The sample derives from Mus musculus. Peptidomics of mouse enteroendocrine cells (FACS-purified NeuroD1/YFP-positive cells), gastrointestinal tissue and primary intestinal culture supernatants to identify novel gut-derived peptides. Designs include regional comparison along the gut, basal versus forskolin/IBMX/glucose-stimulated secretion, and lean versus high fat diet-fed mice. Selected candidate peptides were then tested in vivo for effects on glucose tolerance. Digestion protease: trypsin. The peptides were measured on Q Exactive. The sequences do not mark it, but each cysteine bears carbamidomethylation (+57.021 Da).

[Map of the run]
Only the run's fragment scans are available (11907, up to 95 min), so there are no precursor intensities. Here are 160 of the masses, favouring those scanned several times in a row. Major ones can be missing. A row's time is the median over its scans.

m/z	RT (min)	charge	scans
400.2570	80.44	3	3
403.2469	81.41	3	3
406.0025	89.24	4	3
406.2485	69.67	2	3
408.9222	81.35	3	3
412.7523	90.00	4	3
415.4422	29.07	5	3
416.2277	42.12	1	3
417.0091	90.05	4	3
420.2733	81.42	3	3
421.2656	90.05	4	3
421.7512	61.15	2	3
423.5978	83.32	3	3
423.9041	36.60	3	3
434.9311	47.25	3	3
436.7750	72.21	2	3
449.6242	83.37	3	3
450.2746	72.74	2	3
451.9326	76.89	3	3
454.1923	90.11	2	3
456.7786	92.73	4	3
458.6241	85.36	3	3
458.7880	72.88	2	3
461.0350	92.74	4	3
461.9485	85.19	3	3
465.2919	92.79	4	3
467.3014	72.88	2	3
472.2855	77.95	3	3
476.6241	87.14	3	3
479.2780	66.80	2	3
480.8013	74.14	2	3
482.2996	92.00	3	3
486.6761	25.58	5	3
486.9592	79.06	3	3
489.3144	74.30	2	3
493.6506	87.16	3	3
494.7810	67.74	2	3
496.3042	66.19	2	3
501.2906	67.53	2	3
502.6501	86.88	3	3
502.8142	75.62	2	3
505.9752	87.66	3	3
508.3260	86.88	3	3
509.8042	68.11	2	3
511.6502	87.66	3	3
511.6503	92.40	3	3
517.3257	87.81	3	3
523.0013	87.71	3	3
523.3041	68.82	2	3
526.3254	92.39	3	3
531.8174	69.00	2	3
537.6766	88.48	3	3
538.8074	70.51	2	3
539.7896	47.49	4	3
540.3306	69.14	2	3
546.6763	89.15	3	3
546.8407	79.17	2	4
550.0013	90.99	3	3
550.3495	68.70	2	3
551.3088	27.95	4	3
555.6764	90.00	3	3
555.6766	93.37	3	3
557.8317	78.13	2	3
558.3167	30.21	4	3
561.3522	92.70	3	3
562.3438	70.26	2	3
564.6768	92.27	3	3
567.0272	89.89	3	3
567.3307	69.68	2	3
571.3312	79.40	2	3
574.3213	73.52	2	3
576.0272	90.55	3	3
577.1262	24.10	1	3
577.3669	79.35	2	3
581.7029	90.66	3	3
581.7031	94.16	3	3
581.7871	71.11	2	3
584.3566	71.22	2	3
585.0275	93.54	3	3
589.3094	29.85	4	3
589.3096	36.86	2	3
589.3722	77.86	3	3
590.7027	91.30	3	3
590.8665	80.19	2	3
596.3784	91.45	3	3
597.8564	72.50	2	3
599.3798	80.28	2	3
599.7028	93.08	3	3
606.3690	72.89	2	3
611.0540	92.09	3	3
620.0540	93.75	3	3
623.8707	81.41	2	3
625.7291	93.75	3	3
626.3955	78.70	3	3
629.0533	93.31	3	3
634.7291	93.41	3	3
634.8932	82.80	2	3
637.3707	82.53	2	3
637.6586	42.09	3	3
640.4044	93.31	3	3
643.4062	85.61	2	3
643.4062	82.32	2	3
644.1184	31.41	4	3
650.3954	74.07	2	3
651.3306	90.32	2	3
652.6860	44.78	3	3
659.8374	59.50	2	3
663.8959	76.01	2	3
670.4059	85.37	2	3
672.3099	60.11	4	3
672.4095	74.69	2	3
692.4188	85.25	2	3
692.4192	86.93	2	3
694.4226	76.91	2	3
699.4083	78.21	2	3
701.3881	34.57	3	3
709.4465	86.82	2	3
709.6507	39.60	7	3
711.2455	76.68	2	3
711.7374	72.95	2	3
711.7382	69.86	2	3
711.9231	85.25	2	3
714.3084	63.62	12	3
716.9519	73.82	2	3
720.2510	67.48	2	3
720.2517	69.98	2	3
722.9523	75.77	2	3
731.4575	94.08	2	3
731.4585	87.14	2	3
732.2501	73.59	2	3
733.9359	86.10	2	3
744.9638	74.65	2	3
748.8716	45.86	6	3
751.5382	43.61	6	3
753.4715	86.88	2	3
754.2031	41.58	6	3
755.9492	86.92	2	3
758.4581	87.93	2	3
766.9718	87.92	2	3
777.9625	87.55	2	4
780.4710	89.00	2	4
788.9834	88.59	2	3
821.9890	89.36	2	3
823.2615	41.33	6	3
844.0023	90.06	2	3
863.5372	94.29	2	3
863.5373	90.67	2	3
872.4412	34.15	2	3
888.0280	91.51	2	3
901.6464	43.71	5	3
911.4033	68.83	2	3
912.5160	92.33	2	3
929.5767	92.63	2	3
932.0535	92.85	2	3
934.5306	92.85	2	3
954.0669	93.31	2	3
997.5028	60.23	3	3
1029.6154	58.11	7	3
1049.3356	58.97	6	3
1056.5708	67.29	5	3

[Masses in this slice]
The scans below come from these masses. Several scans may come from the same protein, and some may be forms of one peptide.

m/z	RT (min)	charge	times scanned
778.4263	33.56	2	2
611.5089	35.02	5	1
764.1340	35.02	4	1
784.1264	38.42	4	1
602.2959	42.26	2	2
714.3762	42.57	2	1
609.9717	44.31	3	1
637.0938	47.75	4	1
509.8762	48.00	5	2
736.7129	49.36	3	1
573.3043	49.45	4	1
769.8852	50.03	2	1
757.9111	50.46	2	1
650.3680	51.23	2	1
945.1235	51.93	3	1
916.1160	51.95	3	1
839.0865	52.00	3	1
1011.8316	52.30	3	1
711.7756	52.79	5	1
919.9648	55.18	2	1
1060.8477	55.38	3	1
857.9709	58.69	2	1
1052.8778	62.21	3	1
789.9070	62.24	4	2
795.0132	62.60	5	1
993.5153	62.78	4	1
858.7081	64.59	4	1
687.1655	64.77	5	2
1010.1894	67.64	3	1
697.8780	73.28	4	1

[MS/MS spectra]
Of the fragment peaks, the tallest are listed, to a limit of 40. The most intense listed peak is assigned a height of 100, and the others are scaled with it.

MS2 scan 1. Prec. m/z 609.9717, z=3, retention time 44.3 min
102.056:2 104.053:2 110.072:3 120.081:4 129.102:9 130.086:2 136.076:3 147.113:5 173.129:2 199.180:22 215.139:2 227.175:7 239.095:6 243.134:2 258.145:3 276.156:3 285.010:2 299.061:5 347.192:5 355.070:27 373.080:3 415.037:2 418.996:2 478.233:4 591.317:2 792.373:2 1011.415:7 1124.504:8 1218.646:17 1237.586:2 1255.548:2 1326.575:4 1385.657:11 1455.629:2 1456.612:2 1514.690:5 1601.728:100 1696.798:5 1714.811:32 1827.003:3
Suggested sequence: ILSEMRSQYEIMAEK, 99%
Peak annotations:
102.056: immonium E
104.053: immonium M
129.102: y1-H2O
130.086: y1-NH3
136.076: immonium Y
147.113: y1
199.180: a2
215.139: int EI-CO
227.175: b2
243.134: int EI
258.145: y2-H2O
276.156: y2
347.192: y3
478.233: y4
591.317: y5
1237.586: b10
1385.657: y11
1514.690: y12
1601.728: y13
1696.798: y14-H2O
1714.811: y14

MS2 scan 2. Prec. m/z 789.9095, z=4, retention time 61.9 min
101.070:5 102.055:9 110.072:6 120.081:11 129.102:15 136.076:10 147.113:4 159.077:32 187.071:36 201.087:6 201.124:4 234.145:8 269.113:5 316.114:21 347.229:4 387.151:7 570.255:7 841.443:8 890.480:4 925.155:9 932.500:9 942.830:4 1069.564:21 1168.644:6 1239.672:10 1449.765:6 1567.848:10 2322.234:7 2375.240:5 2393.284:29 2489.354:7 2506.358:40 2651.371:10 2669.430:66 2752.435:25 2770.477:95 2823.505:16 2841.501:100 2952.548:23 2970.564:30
Suggested sequence: DAEATYLARIEELNTQVAVHSEQIQISK, 99%
Peak annotations:
101.070: immonium Q
102.055: immonium E
110.072: immonium H
129.102: y1-H2O
136.076: immonium Y
147.113: y1
159.077: a2
187.071: b2
201.087: int AE
201.124: int IS
234.145: y2
316.114: b3
347.229: y3
387.151: b4
841.443: y15++
890.480: y23+++
932.500: y8
1069.564: y9
1168.644: y10
1239.672: y11
1449.765: y13-NH3
1567.848: y14
2322.234: y20
2393.284: y21
2489.354: y22-NH3
2506.358: y22
2669.430: y23
2770.477: y24
2823.505: y25-H2O
2841.501: y25
2952.548: y26-H2O
2970.564: y26

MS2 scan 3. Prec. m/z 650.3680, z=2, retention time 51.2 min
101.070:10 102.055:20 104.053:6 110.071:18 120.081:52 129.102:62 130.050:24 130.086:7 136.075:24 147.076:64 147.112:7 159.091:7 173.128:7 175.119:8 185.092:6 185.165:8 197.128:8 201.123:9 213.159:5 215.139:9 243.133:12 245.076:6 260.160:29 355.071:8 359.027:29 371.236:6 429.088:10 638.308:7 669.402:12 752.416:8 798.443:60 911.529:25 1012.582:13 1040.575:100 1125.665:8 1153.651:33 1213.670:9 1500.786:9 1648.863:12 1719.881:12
Suggested sequence: RTLQGLEIELQ, 99%
Peak annotations:
101.070: immonium Q
102.055: immonium E
130.050: y1-NH3
147.076: y1
197.128: int TL-H2O
215.139: int TL
243.133: y2-NH3
260.160: y2
371.236: b3
669.402: b6
798.443: b7
911.529: b8
1040.575: b9
1125.665: a10
1153.651: b10

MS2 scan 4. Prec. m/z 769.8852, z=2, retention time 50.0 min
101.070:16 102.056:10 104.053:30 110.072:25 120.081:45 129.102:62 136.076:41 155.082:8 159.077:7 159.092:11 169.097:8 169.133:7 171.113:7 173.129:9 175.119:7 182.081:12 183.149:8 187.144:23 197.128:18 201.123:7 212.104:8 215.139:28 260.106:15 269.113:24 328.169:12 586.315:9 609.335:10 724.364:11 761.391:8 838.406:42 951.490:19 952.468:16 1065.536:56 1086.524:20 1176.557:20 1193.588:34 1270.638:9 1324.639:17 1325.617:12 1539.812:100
Suggested sequence: ITMQNLNDRLASY, 99%
Peak annotations:
101.070: immonium Q
104.053: immonium M
136.076: immonium Y
159.077: int AS
182.081: y1
187.144: a2
197.128: b2-H2O
215.139: b2
260.106: int MQ
269.113: y2
328.169: b3-H2O
609.335: y5
724.364: y6
838.406: y7
951.490: y8
1065.536: y9
1086.524: b9
1176.557: y10-NH3
1193.588: y10
1324.639: y11

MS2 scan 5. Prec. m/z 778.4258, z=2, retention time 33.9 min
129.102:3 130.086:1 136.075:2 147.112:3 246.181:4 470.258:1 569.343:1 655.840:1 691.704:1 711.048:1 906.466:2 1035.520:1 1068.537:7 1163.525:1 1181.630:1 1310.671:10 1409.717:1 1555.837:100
Suggested sequence: VRALEQANGELEVK, 90%
Peak annotations:
129.102: y1-H2O
130.086: y1-NH3
147.112: y1
246.181: y2
470.258: b9++
569.343: b5
655.840: b12++
1068.537: b10
1181.630: b11
1310.671: b12
1409.717: b13
1555.837: parent

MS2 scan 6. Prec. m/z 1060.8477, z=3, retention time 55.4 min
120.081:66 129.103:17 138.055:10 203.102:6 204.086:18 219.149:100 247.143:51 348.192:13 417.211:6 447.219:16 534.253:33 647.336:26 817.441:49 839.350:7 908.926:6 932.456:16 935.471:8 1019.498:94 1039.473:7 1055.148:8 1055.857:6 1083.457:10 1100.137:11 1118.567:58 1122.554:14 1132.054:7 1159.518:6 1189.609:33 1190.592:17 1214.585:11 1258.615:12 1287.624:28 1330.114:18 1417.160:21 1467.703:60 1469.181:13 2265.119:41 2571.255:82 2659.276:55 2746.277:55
Suggested sequence: FVTSSSGSYGGVRGGSFSGTLAVSDGLLSGNEK, 90%
Peak annotations:
120.081: immonium F
129.103: y1-H2O
219.149: a2
247.143: b2
348.192: b3
417.211: b4-H2O
447.219: y4
534.253: y5
647.336: y6
817.441: y8
932.456: y9
1019.498: y10
1118.567: y11
1189.609: y12
1214.585: y25++
1258.615: b27-H2O++
1417.160: y30++
1467.703: y31++
2265.119: y24
2659.276: y28
2746.277: y29

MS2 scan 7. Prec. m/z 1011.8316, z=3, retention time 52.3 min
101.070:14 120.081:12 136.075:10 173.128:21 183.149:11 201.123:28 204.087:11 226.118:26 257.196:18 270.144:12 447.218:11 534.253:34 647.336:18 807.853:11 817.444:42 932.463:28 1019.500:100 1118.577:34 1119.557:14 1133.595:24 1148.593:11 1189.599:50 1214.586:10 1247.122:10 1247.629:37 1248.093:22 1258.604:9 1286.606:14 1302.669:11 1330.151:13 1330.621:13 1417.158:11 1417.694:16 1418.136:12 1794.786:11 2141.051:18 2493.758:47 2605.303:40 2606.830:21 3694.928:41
Against scan 6, this peptide measures about 147.05 Da lighter. Recurring here: scan 6's y6, y8, y9, y10, y11, y12, y25++ and y30++.
Suggested sequence: VTSSSGSYGGVRGGSFSGTLAVSDGLLSGNEK, 90%
Peak annotations:
120.081: immonium F
136.075: immonium Y
173.128: a2
201.123: b2
270.144: b3-H2O
447.218: y4
534.253: y5
647.336: y6
817.444: y8
932.463: y9
1019.500: y10
1118.577: y11
1189.599: y12
1214.586: y25++
1302.669: y13
1330.151: y28++
1417.158: y30++

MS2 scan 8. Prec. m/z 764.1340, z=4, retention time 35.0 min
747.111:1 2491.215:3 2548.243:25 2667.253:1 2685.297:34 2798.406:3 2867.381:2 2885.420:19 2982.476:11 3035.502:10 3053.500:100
Suggested sequence: APSIHGGSGGRGVSVSSTRFVTSSSGSYGGVR, 60%
Peak annotations:
2491.215: y26
2548.243: y27
2685.297: y28
2798.406: y29
2867.381: y30-H2O
2885.420: y30
2982.476: y31
3053.500: parent

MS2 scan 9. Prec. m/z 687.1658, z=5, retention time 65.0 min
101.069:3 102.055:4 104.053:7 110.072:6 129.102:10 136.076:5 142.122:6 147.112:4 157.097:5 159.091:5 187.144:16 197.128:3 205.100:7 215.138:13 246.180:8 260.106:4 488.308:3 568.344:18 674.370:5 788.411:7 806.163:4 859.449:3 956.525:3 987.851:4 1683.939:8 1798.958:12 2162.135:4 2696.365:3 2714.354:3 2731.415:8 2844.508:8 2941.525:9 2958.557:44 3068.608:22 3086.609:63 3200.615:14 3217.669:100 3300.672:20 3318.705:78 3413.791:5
Compared with scan 4, this peptide measures about 1893.04 Da heavier. The peaks in common include that scan's b2. Shifted by that mass: scan 4's y2 to 2162.135 (y19 here), y7 to 2731.415 (y24 here), y8 to 2844.508 (y25 here), y9 to 2958.557 (y26 here), y10 to 3086.609 (y27 here).
Suggested sequence: ITMQNLNDRLASYLDKVRALEQANGELEVK, 99%
Peak annotations:
102.055: immonium E
104.053: immonium M
129.102: y1-H2O
136.076: immonium Y
147.112: y1
187.144: a2
197.128: b2-H2O
215.138: b2
246.180: y2
260.106: int MQ
488.308: y4
674.370: y6
788.411: y7
859.449: y8
956.525: y17++
1683.939: y15
1798.958: y16
2162.135: y19
2731.415: y24
2844.508: y25
2941.525: y26-NH3
2958.557: y26
3068.608: y27-H2O
3086.609: y27
3200.615: y28-NH3
3217.669: y28
3300.672: y29-H2O
3318.705: y29

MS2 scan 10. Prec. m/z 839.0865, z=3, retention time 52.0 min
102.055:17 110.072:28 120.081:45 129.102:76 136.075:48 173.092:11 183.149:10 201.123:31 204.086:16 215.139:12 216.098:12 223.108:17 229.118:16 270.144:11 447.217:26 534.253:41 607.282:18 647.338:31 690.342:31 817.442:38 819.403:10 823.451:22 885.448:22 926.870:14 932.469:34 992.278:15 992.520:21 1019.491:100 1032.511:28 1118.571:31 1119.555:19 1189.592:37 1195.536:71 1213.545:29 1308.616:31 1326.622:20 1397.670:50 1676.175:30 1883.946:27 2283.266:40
Against scan 7, this peptide measures about 518.24 Da lighter. Recurring here: that scan's y4, y5, y6, y8, y9, y10, y11 and y12.
Suggested sequence: SYGGVRGGSFSGTLAVSDGLLSGNEK, 90%
Peak annotations:
102.055: immonium E
120.081: immonium F
129.102: y1-H2O
136.075: immonium Y
201.123: int LS
215.139: int TL
223.108: a2
447.217: y4
534.253: y5
607.282: b13++
647.338: y6
690.342: b15-H2O++
817.442: y8
932.469: y9
1019.491: y10
1118.571: y11
1189.592: y12
1195.536: b13-H2O
1213.545: b13
1308.616: b14-H2O
1326.622: b14
1397.670: b15

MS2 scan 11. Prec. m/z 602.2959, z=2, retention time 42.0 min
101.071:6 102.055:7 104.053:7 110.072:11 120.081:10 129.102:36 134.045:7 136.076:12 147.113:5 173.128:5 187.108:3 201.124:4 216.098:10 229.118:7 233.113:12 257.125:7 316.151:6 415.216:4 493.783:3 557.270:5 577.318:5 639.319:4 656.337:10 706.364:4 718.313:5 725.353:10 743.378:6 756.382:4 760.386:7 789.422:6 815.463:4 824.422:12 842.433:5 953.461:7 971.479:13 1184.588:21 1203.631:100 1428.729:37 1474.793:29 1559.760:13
Suggested sequence: SQVGGQVSVEVD, 99%
Peak annotations:
101.071: immonium Q
102.055: immonium E
134.045: y1
216.098: b2
233.113: y2
316.151: int SVE
415.216: int VSVE
557.270: b6
656.337: b7
725.353: b8-H2O
743.378: b8
824.422: b9-H2O
842.433: b9
953.461: b10-H2O
971.479: b10

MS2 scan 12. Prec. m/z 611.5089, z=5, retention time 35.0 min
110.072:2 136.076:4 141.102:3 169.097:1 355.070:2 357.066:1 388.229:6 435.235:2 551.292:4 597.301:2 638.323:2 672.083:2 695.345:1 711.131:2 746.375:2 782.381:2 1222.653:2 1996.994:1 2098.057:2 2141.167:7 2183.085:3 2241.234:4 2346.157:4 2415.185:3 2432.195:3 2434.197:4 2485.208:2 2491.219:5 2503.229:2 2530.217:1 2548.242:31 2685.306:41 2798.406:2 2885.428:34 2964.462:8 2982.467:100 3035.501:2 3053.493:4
Suggested sequence: APSIHGGSGGRGVSVSSTRFVTSSSGSYGGVR, 90%
Peak annotations:
110.072: immonium H
136.076: immonium Y
141.102: a2
169.097: b2
388.229: y4
435.235: int PSIH
551.292: y5
597.301: y31^5
638.323: y6
695.345: y7
782.381: y8
2098.057: b22
2434.197: y25
2485.208: b27-H2O
2491.219: y26
2503.229: b27
2530.217: y27-H2O
2548.242: y27
2685.306: y28
2798.406: y29
2885.428: y30
2964.462: y31-H2O
2982.467: y31
3053.493: parent

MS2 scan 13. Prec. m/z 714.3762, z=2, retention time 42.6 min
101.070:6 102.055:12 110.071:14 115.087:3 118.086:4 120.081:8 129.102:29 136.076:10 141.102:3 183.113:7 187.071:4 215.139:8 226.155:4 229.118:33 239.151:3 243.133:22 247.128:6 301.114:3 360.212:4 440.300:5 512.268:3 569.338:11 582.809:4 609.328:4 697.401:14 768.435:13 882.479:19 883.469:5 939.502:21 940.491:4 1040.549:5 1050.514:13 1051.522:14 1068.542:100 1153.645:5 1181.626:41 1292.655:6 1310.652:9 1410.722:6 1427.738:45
Relative to scan 5, this peptide measures about 128.10 Da lighter. Recurring here: that scan's b5, b10 and b11. Shifted by that mass: that scan's y2 to 118.086 (y1 here).
Suggested sequence: VRALEQANGELEV, 99%
Peak annotations:
101.070: immonium Q
102.055: immonium E
118.086: y1
187.071: int GE
215.139: int LE-CO
229.118: y2-H2O
239.151: b2-NH3
243.133: int LE
247.128: y2
301.114: int NGE
360.212: y3
440.300: b4
569.338: b5
582.809: b11-NH3++
697.401: b6
768.435: b7
882.479: b8
939.502: b9
1040.549: a10
1051.522: b10-NH3
1068.542: b10
1181.626: b11
1292.655: b12-H2O
1427.738: parent

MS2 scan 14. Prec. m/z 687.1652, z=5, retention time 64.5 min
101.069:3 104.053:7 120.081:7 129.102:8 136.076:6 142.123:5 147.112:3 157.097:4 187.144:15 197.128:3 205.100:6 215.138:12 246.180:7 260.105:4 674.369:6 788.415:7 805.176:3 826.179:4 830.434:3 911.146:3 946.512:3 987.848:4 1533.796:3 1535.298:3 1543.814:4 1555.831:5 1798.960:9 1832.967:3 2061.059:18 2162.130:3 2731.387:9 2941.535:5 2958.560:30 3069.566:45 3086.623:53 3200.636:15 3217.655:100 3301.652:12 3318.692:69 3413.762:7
Same precursor as scan 9. The peaks in common include that scan's y6, y7, y16, y19, y26, y27, y28 and y29.
Suggested sequence: ITMQNLNDRLASYLDKVRALEQANGELEVK, 90%
Peak annotations:
101.069: immonium Q
104.053: immonium M
129.102: y1-H2O
136.076: immonium Y
147.112: y1
187.144: a2
197.128: b2-H2O
215.138: b2
246.180: y2
260.105: int MQ
674.369: y6
788.415: y7
911.146: y24+++
1535.298: y27-NH3++
1543.814: y27++
1555.831: y14
1798.960: y16
2162.130: y19
2941.535: y26-NH3
2958.560: y26
3069.566: y27-NH3
3086.623: y27
3200.636: y28-NH3
3217.655: y28
3301.652: y29-NH3
3318.692: y29

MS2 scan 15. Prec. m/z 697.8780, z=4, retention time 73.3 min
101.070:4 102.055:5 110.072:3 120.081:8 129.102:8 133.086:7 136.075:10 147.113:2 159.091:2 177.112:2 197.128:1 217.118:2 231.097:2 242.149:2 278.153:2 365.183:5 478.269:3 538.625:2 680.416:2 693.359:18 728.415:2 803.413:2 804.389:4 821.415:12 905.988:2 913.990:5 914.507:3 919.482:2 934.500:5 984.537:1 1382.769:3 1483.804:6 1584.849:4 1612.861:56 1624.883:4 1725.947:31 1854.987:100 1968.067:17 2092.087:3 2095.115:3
Suggested sequence: TEVTDLRRTLQGLEIELQSQLSMK, 90%
Peak annotations:
101.070: immonium Q
102.055: immonium E
129.102: y1-H2O
147.113: y1
231.097: b2
242.149: int LQ
278.153: y2
365.183: y3
478.269: y4
693.359: y6
803.413: y7-H2O
804.389: y7-NH3
821.415: y7
919.482: b16-NH3++
934.500: y8
984.537: b17++
1612.861: b14
1725.947: b15
1854.987: b16
1968.067: b17

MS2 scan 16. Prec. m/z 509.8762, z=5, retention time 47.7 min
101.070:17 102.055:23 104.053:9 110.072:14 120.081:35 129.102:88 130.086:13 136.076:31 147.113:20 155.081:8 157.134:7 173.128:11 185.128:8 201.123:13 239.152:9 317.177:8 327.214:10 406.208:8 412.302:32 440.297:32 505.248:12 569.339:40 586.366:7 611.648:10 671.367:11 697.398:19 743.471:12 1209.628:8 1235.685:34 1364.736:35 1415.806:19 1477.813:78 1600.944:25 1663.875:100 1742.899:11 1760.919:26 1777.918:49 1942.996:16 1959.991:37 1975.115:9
Compared with scan 5, this peptide measures about 989.51 Da heavier. Shared peaks include that scan's b5 and y1. Shifted by that mass: scan 5's y2 to 1235.685 (y9 here).
Suggested sequence: VRALEQANGELEVKIRDWYQK, 99%
Peak annotations:
101.070: immonium Q
102.055: immonium E
120.081: b2-NH3++
129.102: y1-H2O
130.086: y1-NH3
136.076: immonium Y
147.113: y1
157.134: int AL-CO
185.128: int AL
239.152: b2-NH3
327.214: b3
412.302: a4
440.297: b4
569.339: b5
697.398: b6
1235.685: y9
1364.736: y10
1477.813: y11
1663.875: y13
1777.918: y14
1959.991: y16-NH3

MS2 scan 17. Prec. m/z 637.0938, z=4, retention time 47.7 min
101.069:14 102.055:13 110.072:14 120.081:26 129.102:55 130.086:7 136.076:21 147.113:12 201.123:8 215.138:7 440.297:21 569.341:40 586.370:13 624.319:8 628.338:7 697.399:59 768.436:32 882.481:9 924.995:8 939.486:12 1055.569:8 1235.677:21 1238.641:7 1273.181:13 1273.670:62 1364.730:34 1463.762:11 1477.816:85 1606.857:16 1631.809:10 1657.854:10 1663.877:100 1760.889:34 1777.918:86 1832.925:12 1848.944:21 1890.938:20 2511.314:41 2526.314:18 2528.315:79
Same neutral mass as scan 16, in a different charge state and at about the same time. Recurring here: scan 16's b4, b5, b6, y1, y10, y11, y13 and y14.
Suggested sequence: VRALEQANGELEVKIRDWYQK, 99%
Peak annotations:
101.069: immonium Q
102.055: immonium E
120.081: b2-NH3++
129.102: y1-H2O
130.086: y1-NH3
136.076: immonium Y
147.113: y1
440.297: b4
569.341: b5
624.319: y4
697.399: b6
768.436: b7
882.481: b8
1273.181: parent++
1364.730: y10
1477.816: y11
1606.857: y12
1663.877: y13
1760.889: y14-NH3
1777.918: y14
1848.944: y15

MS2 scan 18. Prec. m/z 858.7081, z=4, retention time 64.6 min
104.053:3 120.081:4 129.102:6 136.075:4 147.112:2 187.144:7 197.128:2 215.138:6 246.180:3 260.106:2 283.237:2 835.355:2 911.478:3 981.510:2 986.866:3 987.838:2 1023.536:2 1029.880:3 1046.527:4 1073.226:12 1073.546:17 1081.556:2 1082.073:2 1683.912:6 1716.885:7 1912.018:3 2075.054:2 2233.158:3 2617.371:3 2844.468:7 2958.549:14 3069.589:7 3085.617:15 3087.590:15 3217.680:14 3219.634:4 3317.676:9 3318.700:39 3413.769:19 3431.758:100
Same neutral mass as scan 9, at another charge and at about the same time. Shared peaks include scan 9's b2, y1, y2, y15, y25, y26, y28 and y29.
Suggested sequence: ITMQNLNDRLASYLDKVRALEQANGELEVK, 90%
Peak annotations:
104.053: immonium M
129.102: y1-H2O
136.075: immonium Y
147.112: y1
187.144: a2
197.128: b2-H2O
215.138: b2
246.180: y2
986.866: y26+++
1073.226: y28+++
1081.556: y19++
1683.912: y15
1912.018: y17
2233.158: y20
2617.371: y23
2844.468: y25
2958.549: y26
3069.589: y27-NH3
3217.680: y28
3318.700: y29
3431.758: parent

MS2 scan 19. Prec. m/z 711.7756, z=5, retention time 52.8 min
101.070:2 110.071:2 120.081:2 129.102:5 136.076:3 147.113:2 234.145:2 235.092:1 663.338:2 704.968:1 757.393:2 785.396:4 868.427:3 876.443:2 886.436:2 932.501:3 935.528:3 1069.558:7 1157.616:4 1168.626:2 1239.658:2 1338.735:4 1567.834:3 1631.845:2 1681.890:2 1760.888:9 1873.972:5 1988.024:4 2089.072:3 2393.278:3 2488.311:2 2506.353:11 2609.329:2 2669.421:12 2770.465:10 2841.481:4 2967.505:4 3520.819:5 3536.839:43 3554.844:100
Against scan 2, the neutral mass is about 398.23 Da heavier. Recurring here: scan 2's y10, y11, y14, y21, y22, y23, y24 and y25. Shifted by that mass: that scan's b4 to 785.396 (b7 here).
Suggested sequence: NRKDAEATYLARIEELNTQVAVHSEQIQISK, 98%
Peak annotations:
101.070: immonium Q
110.071: immonium H
129.102: y1-H2O
136.076: immonium Y
147.113: y1
234.145: y2
663.338: b17+++
757.393: a7
785.396: b7
868.427: b8-H2O
886.436: b8
932.501: y8
1069.558: y9
1168.626: y10
1239.658: y11
1338.735: y12
1567.834: y14
1631.845: b14
1681.890: y15
1760.888: b15
1873.972: b16
1988.024: b17
2089.072: b18
2393.278: y21
2488.311: y22-H2O
2506.353: y22
2669.421: y23
2770.465: y24
2841.481: y25
2967.505: b26
3554.844: parent

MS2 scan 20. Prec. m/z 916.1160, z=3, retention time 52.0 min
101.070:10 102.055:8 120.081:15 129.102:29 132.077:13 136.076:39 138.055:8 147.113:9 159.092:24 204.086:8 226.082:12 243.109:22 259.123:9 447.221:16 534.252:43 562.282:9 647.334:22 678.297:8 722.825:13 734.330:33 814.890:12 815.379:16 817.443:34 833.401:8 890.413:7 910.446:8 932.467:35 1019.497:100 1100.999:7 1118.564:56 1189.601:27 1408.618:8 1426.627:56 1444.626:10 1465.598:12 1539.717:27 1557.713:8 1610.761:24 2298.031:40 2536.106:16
Compared with scan 10, this peptide measures about 231.09 Da heavier. Recurring here: scan 10's y4, y5, y6, y8, y9, y10, y11 and y12. Shifted by that mass, divided by the ion's charge: that scan's b13 to 1444.626 (b16 here), b13++ to 722.825 (b16++ here), b14 to 1557.713 (b17 here).
Suggested sequence: SSGSYGGVRGGSFSGTLAVSDGLLSGNEK, 90%
Peak annotations:
102.055: immonium E
120.081: immonium F
129.102: y1-H2O
136.076: immonium Y
147.113: y1
447.221: y4
534.252: y5
647.334: y6
722.825: b16++
814.890: b18++
817.443: y8
890.413: b10-H2O
910.446: parent-NH3+++
932.467: y9
1019.497: y10
1118.564: y11
1189.601: y12
1426.627: b16-H2O
1444.626: b16
1539.717: b17-H2O
1557.713: b17
1610.761: b18-H2O

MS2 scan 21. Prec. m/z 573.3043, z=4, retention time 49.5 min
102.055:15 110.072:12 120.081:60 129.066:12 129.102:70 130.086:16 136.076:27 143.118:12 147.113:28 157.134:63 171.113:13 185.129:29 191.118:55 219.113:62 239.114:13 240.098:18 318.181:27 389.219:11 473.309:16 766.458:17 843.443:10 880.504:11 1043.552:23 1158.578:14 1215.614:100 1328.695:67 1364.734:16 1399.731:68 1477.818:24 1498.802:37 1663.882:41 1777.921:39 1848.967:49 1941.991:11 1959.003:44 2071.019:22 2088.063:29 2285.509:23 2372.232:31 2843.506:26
Relative to scan 16, this peptide measures about 255.16 Da lighter. Recurring here: scan 16's y1, y10, y11, y13 and y14.
Suggested sequence: ALEQANGELEVKIRDWYQK, 90%
Peak annotations:
102.055: immonium E
129.102: y1-H2O
130.086: y1-NH3
136.076: immonium Y
147.113: y1
157.134: a2
185.129: b2
1364.734: y10
1477.818: y11
1663.882: y13
1777.921: y14
1848.967: y15
1959.003: y16-H2O
2088.063: y17-H2O

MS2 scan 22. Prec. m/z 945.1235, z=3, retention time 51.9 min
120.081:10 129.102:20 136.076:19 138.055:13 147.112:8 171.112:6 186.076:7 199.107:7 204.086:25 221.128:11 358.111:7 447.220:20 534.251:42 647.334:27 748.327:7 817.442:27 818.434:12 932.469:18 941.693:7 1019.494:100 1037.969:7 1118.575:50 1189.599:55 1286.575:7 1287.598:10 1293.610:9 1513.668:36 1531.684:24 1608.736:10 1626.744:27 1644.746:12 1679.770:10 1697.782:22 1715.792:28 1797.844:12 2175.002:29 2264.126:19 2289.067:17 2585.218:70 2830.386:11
Compared with scan 20, the neutral mass is about 87.02 Da heavier. Shared peaks include scan 20's y4, y5, y6, y8, y9, y10, y11 and y12. Shifted by that mass: that scan's b17 to 1644.746 (b18 here).
Suggested sequence: SSSGSYGGVRGGSFSGTLAVSDGLLSGNEK, 90%
Peak annotations:
120.081: immonium F
129.102: y1-H2O
136.076: immonium Y
147.112: y1
171.112: int AV
447.220: y4
534.251: y5
647.334: y6
817.442: y8
932.469: y9
1019.494: y10
1118.575: y11
1189.599: y12
1286.575: b14
1513.668: b17-H2O
1531.684: b17
1626.744: b18-H2O
1644.746: b18
1697.782: b19-H2O
1715.792: b19
1797.844: b20-NH3

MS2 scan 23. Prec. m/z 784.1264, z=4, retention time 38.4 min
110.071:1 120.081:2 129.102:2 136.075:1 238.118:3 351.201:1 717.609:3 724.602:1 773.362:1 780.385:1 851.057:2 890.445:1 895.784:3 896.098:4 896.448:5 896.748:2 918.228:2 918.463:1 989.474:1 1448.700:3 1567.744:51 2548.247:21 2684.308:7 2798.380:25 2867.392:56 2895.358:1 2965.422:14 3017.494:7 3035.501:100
Suggested sequence: APS[Phospho]IHGGSGGRGVSVSSTRFVTSSSGSYGGVR, 10% / APSIHGGS[Phospho]GGRGVSVSSTRFVTSSSGSYGGVR, 5% / APSIHGGSGGRGVS[Phospho]VSSTRFVTSSSGSYGGVR, 5% / APSIHGGSGGRGVSVSS[Phospho]TRFVTSSSGSYGGVR, 5%
The fragments leave the site open.
Peak annotations (best match):
110.071: immonium H
120.081: immonium F
136.075: immonium Y
238.118: b3-H3PO4
351.201: b4-H3PO4
895.784: y28+++
989.474: b20++
2548.247: y27
2798.380: y29
2867.392: y30-H3PO4
2965.422: y30

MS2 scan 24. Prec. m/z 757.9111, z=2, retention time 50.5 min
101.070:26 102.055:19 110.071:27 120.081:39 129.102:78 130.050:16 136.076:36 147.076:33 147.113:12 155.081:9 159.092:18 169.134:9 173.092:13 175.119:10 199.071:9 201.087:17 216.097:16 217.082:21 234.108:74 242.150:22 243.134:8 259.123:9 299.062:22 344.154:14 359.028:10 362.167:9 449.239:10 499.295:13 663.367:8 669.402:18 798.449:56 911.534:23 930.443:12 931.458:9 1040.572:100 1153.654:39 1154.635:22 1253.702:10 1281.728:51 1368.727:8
Compared with scan 3, the neutral mass is about 215.09 Da heavier. The peaks in common include that scan's b6, b7, b8, b9, b10 and y1.
Suggested sequence: RTLQGLEIELQSQ, 99%
Peak annotations:
101.070: immonium Q
102.055: immonium E
130.050: y1-NH3
147.076: y1
216.097: y2-H2O
217.082: y2-NH3
234.108: y2
242.150: int LQ
243.134: int LE
344.154: y3-H2O
362.167: y3
499.295: b4
669.402: b6
798.449: b7
911.534: b8
1040.572: b9
1153.654: b10

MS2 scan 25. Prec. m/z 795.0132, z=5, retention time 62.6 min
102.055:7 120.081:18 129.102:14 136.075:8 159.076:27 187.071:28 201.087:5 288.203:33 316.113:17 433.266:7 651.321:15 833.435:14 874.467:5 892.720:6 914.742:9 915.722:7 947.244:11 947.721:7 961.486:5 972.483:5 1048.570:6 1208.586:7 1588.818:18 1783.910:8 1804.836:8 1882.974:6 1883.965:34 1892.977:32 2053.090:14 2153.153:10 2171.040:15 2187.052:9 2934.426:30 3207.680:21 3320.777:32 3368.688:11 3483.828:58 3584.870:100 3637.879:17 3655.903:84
Relative to scan 2, the neutral mass is about 814.42 Da heavier. Shared peaks include scan 2's b2 and b3. Moved by the same mass: scan 2's y2 to 1048.570 (y9 here), y9 to 1883.965 (y16 here), y21 to 3207.680 (y28 here), y22 to 3320.777 (y29 here), y23 to 3483.828 (y30 here).
Suggested sequence: DAEATYLARIEELNTQVAVHSEQIQISKTEVTDLR, 90%
Peak annotations:
102.055: immonium E
136.075: immonium Y
159.076: a2
187.071: b2
201.087: int AE
288.203: y2
316.113: b3
833.435: y7
1048.570: y9
1883.965: y16
1892.977: y33++
2153.153: y19
3207.680: y28
3320.777: y29
3368.688: b30
3483.828: y30
3584.870: y31
3637.879: y32-H2O
3655.903: y32

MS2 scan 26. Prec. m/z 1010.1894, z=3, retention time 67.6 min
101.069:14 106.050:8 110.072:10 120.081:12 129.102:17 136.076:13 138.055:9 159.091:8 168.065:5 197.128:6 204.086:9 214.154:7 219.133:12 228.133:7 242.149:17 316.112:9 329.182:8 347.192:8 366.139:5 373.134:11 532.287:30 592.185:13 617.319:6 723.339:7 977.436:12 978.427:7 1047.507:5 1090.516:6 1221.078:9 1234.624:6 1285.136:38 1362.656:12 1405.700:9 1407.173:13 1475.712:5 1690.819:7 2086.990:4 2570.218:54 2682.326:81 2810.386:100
Suggested sequence: DAEATYLARIEELNTQVAVHSEQIQIS, 90%
Peak annotations:
101.069: immonium Q
106.050: y1
110.072: immonium H
136.076: immonium Y
214.154: int QI-CO
219.133: y2
228.133: int LN
242.149: int QI
316.112: b3
329.182: y3-H2O
347.192: y3
617.319: b11++
1221.078: b22++
1285.136: b23++
1362.656: b12
1405.700: b25++
1475.712: b13
1690.819: b15
2682.326: b24
2810.386: b25

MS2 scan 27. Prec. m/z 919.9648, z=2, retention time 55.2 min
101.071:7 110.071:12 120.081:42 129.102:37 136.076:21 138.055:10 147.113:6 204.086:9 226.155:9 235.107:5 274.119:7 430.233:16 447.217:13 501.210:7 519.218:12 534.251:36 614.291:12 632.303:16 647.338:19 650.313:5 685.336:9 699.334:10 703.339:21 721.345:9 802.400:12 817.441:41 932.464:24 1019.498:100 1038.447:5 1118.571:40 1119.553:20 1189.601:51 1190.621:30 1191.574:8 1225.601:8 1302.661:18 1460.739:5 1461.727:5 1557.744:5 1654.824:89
Relative to scan 10, the neutral mass is about 676.32 Da lighter. Recurring here: that scan's y4, y5, y6, y8, y9, y10, y11 and y12. Moved by the same mass: scan 10's b14 to 650.313 (b7 here), b15 to 721.345 (b8 here).
Suggested sequence: GSFSGTLAVSDGLLSGNEK, 99%
Peak annotations:
120.081: immonium F
129.102: y1-H2O
147.113: y1
235.107: int SF
274.119: b3-H2O
447.217: y4
519.218: b6-H2O
534.251: y5
632.303: b7-H2O
647.338: y6
650.313: b7
703.339: b8-H2O
721.345: b8
802.400: b9-H2O
817.441: y8
932.464: y9
1019.498: y10
1118.571: y11
1189.601: y12
1460.739: y15

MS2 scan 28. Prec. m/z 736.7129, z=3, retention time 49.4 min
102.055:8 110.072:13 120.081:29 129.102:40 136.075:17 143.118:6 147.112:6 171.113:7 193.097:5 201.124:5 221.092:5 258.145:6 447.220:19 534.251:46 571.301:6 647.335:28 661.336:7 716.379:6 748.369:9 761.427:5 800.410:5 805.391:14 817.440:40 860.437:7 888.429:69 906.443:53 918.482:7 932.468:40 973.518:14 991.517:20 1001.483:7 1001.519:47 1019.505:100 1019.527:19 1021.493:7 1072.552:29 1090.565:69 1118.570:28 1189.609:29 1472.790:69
Compared with scan 10, this peptide measures about 307.12 Da lighter. The peaks in common include that scan's y4, y5, y6, y8, y9, y10 and y11. Moved by the same mass: that scan's b13 to 906.443 (b10 here), b15 to 1090.565 (b12 here).
Suggested sequence: GVRGGSFSGTLAVSDGLLSGNEK, 99%
Peak annotations:
102.055: immonium E
120.081: immonium F
129.102: a2
143.118: int AV-CO
147.112: y1
171.113: int AV
201.124: int LS
258.145: y2-H2O
447.220: y4
534.251: y5
647.335: y6
661.336: b7
748.369: b8
800.410: y8-NH3
805.391: b9
817.440: y8
888.429: b10-H2O
906.443: b10
932.468: y9
1001.483: y10-H2O
1001.519: b11-H2O
1019.505: y10
1019.527: b11
1072.552: b12-H2O
1090.565: b12
1118.570: y11

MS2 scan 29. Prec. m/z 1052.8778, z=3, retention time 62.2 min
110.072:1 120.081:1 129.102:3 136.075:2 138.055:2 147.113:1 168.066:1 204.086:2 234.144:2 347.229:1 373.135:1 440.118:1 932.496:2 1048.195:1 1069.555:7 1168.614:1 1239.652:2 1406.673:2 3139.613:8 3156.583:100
The same neutral mass as scan 2, at another charge and at about the same time. Recurring here: that scan's y1, y2, y3, y8, y9 and y11.
Suggested sequence: DAEATYLARIEELNTQVAVHSEQIQISK, 90%
Peak annotations:
110.072: immonium H
129.102: y1-H2O
136.075: immonium Y
147.113: y1
234.144: y2
347.229: y3
932.496: y8
1069.555: y9
1168.614: y10
1239.652: y11
3156.583: parent

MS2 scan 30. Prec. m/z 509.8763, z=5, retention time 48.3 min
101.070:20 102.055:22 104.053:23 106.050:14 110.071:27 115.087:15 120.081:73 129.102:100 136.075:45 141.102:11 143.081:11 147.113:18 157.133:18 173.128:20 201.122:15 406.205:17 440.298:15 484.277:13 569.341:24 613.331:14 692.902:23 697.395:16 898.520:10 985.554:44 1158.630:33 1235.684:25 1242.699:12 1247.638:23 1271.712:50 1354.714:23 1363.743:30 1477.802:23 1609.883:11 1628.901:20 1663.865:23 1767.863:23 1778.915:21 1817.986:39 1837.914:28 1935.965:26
The same precursor as scan 16. The peaks in common include that scan's b4, b5, b6, y1, y9, y11 and y13.
Suggested sequence: VRALEQANGELEVKIRDWYQK, 90%
Peak annotations:
101.070: immonium Q
102.055: immonium E
120.081: b2-NH3++
129.102: y1-H2O
136.075: immonium Y
147.113: y1
440.298: b4
569.341: b5
697.395: b6
1235.684: y9
1477.802: y11
1663.865: y13

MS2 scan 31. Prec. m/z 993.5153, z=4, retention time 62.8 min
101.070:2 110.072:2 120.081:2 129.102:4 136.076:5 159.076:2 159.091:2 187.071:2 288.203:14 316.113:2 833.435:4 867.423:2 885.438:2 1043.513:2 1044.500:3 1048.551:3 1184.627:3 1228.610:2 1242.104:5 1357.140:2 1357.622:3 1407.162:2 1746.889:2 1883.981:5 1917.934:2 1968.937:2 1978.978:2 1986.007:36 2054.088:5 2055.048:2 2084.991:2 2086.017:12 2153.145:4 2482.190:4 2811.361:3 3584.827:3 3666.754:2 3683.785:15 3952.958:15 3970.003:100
The same neutral mass as scan 25, at another charge and at about the same time. Recurring here: scan 25's b2, b3, y2, y7, y9, y16, y19 and y31.
Suggested sequence: DAEATYLARIEELNTQVAVHSEQIQISKTEVTDLR, 90%
Peak annotations:
101.070: immonium Q
110.072: immonium H
136.076: immonium Y
159.076: a2
187.071: b2
288.203: y2
316.113: b3
833.435: y7
1048.551: y9
1228.610: b33+++
1746.889: y15
1883.981: y16
1917.934: b17
1986.007: parent++
2054.088: y18
2153.145: y19
3584.827: y31
3666.754: b33-NH3
3683.785: b33

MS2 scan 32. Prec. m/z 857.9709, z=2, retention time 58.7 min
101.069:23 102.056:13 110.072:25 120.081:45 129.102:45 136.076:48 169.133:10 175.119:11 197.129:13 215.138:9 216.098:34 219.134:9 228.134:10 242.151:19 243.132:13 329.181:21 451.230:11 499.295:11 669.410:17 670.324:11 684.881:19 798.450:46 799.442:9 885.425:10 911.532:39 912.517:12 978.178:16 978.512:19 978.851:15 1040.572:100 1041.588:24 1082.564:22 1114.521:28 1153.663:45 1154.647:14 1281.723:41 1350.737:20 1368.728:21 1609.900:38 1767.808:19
Relative to scan 24, this peptide measures about 200.12 Da heavier. Shared peaks include scan 24's b4, b6, b7, b8, b9 and b10.
Suggested sequence: RTLQGLEIELQSQLS, 99%
Peak annotations:
102.056: immonium E
197.129: int TL-H2O
215.138: int TL
216.098: int QS
219.134: y2
242.151: int LQ
329.181: y3-H2O
499.295: b4
669.410: b6
684.881: b12++
798.450: b7
911.532: b8
1040.572: b9
1153.663: b10
1281.723: b11
1350.737: b12-H2O
1368.728: b12
1609.900: b14

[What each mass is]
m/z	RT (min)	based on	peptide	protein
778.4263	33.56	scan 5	VRALEQANGELEVK	Krt19 (or a close relative)
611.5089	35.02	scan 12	APSIHGGSGGRGVSVSSTRFVTSSSGSYGGVR	Krt19 (or a close relative)
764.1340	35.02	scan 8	APSIHGGSGGRGVSVSSTRFVTSSSGSYGGVR (uncertain)	Krt19 (or a close relative), if the peptide is right
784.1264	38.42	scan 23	APS[Phospho]IHGGSGGRGVSVSSTRFVTSSSGSYGGVR (only a guess)	Krt19 (or a close relative), if the peptide is right
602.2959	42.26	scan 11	SQVGGQVSVEVD	Krt19 (or a close relative)
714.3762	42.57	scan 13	VRALEQANGELEV	Krt19 (or a close relative)
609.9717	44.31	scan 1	ILSEMRSQYEIMAEK	Krt19 (or a close relative)
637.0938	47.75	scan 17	VRALEQANGELEVKIRDWYQK	Krt19 (or a close relative)
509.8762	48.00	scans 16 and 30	VRALEQANGELEVKIRDWYQK	Krt19 (or a close relative)
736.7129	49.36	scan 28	GVRGGSFSGTLAVSDGLLSGNEK	Krt19 (or a close relative)
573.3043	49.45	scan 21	ALEQANGELEVKIRDWYQK	Krt19 (or a close relative)
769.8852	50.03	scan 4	ITMQNLNDRLASY	Krt19 (or a close relative)
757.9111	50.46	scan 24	RTLQGLEIELQSQ	Krt19 (or a close relative)
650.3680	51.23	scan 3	RTLQGLEIELQ	Krt19 (or a close relative)
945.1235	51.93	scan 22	SSSGSYGGVRGGSFSGTLAVSDGLLSGNEK	Krt19 (or a close relative)
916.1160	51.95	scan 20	SSGSYGGVRGGSFSGTLAVSDGLLSGNEK	Krt19 (or a close relative)
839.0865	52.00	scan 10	SYGGVRGGSFSGTLAVSDGLLSGNEK	Krt19 (or a close relative)
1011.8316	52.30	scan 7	VTSSSGSYGGVRGGSFSGTLAVSDGLLSGNEK	Krt19 (or a close relative)
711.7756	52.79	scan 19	NRKDAEATYLARIEELNTQVAVHSEQIQISK	Krt19 (or a close relative)
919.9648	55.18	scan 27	GSFSGTLAVSDGLLSGNEK	Krt19 (or a close relative)
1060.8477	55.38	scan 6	FVTSSSGSYGGVRGGSFSGTLAVSDGLLSGNEK	Krt19 (or a close relative)
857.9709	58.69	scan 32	RTLQGLEIELQSQLS	Krt19 (or a close relative)
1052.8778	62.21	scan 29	DAEATYLARIEELNTQVAVHSEQIQISK	Krt19 (or a close relative)
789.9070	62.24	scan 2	DAEATYLARIEELNTQVAVHSEQIQISK	Krt19 (or a close relative)
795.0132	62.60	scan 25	DAEATYLARIEELNTQVAVHSEQIQISKTEVTDLR	Krt19 (or a close relative)
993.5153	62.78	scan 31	DAEATYLARIEELNTQVAVHSEQIQISKTEVTDLR	Krt19 (or a close relative)
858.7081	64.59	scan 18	ITMQNLNDRLASYLDKVRALEQANGELEVK	Krt19 (or a close relative)
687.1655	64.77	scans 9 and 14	ITMQNLNDRLASYLDKVRALEQANGELEVK	Krt19 (or a close relative)
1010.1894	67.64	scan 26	DAEATYLARIEELNTQVAVHSEQIQIS	Krt19 (or a close relative)
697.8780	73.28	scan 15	TEVTDLRRTLQGLEIELQSQLSMK	Krt19 (or a close relative)

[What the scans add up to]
- Scans 1, 2, 3, 4, 5, 6, 7, 9, 10, 11, 12, 13, 14, 15, 16, 17, 18, 19, 20, 21, 22, 24, 25, 26, 27, 28, 29, 30, 31 and 32: 24 peptides of Keratin, type I cytoskeletal 19 (Krt19, P19001). These scans cover residues 33-121, 230-241 and 251-320 of its 403 residues. 4 of the peptides could also come from a close relative. Scans 8 and 23 may belong here too.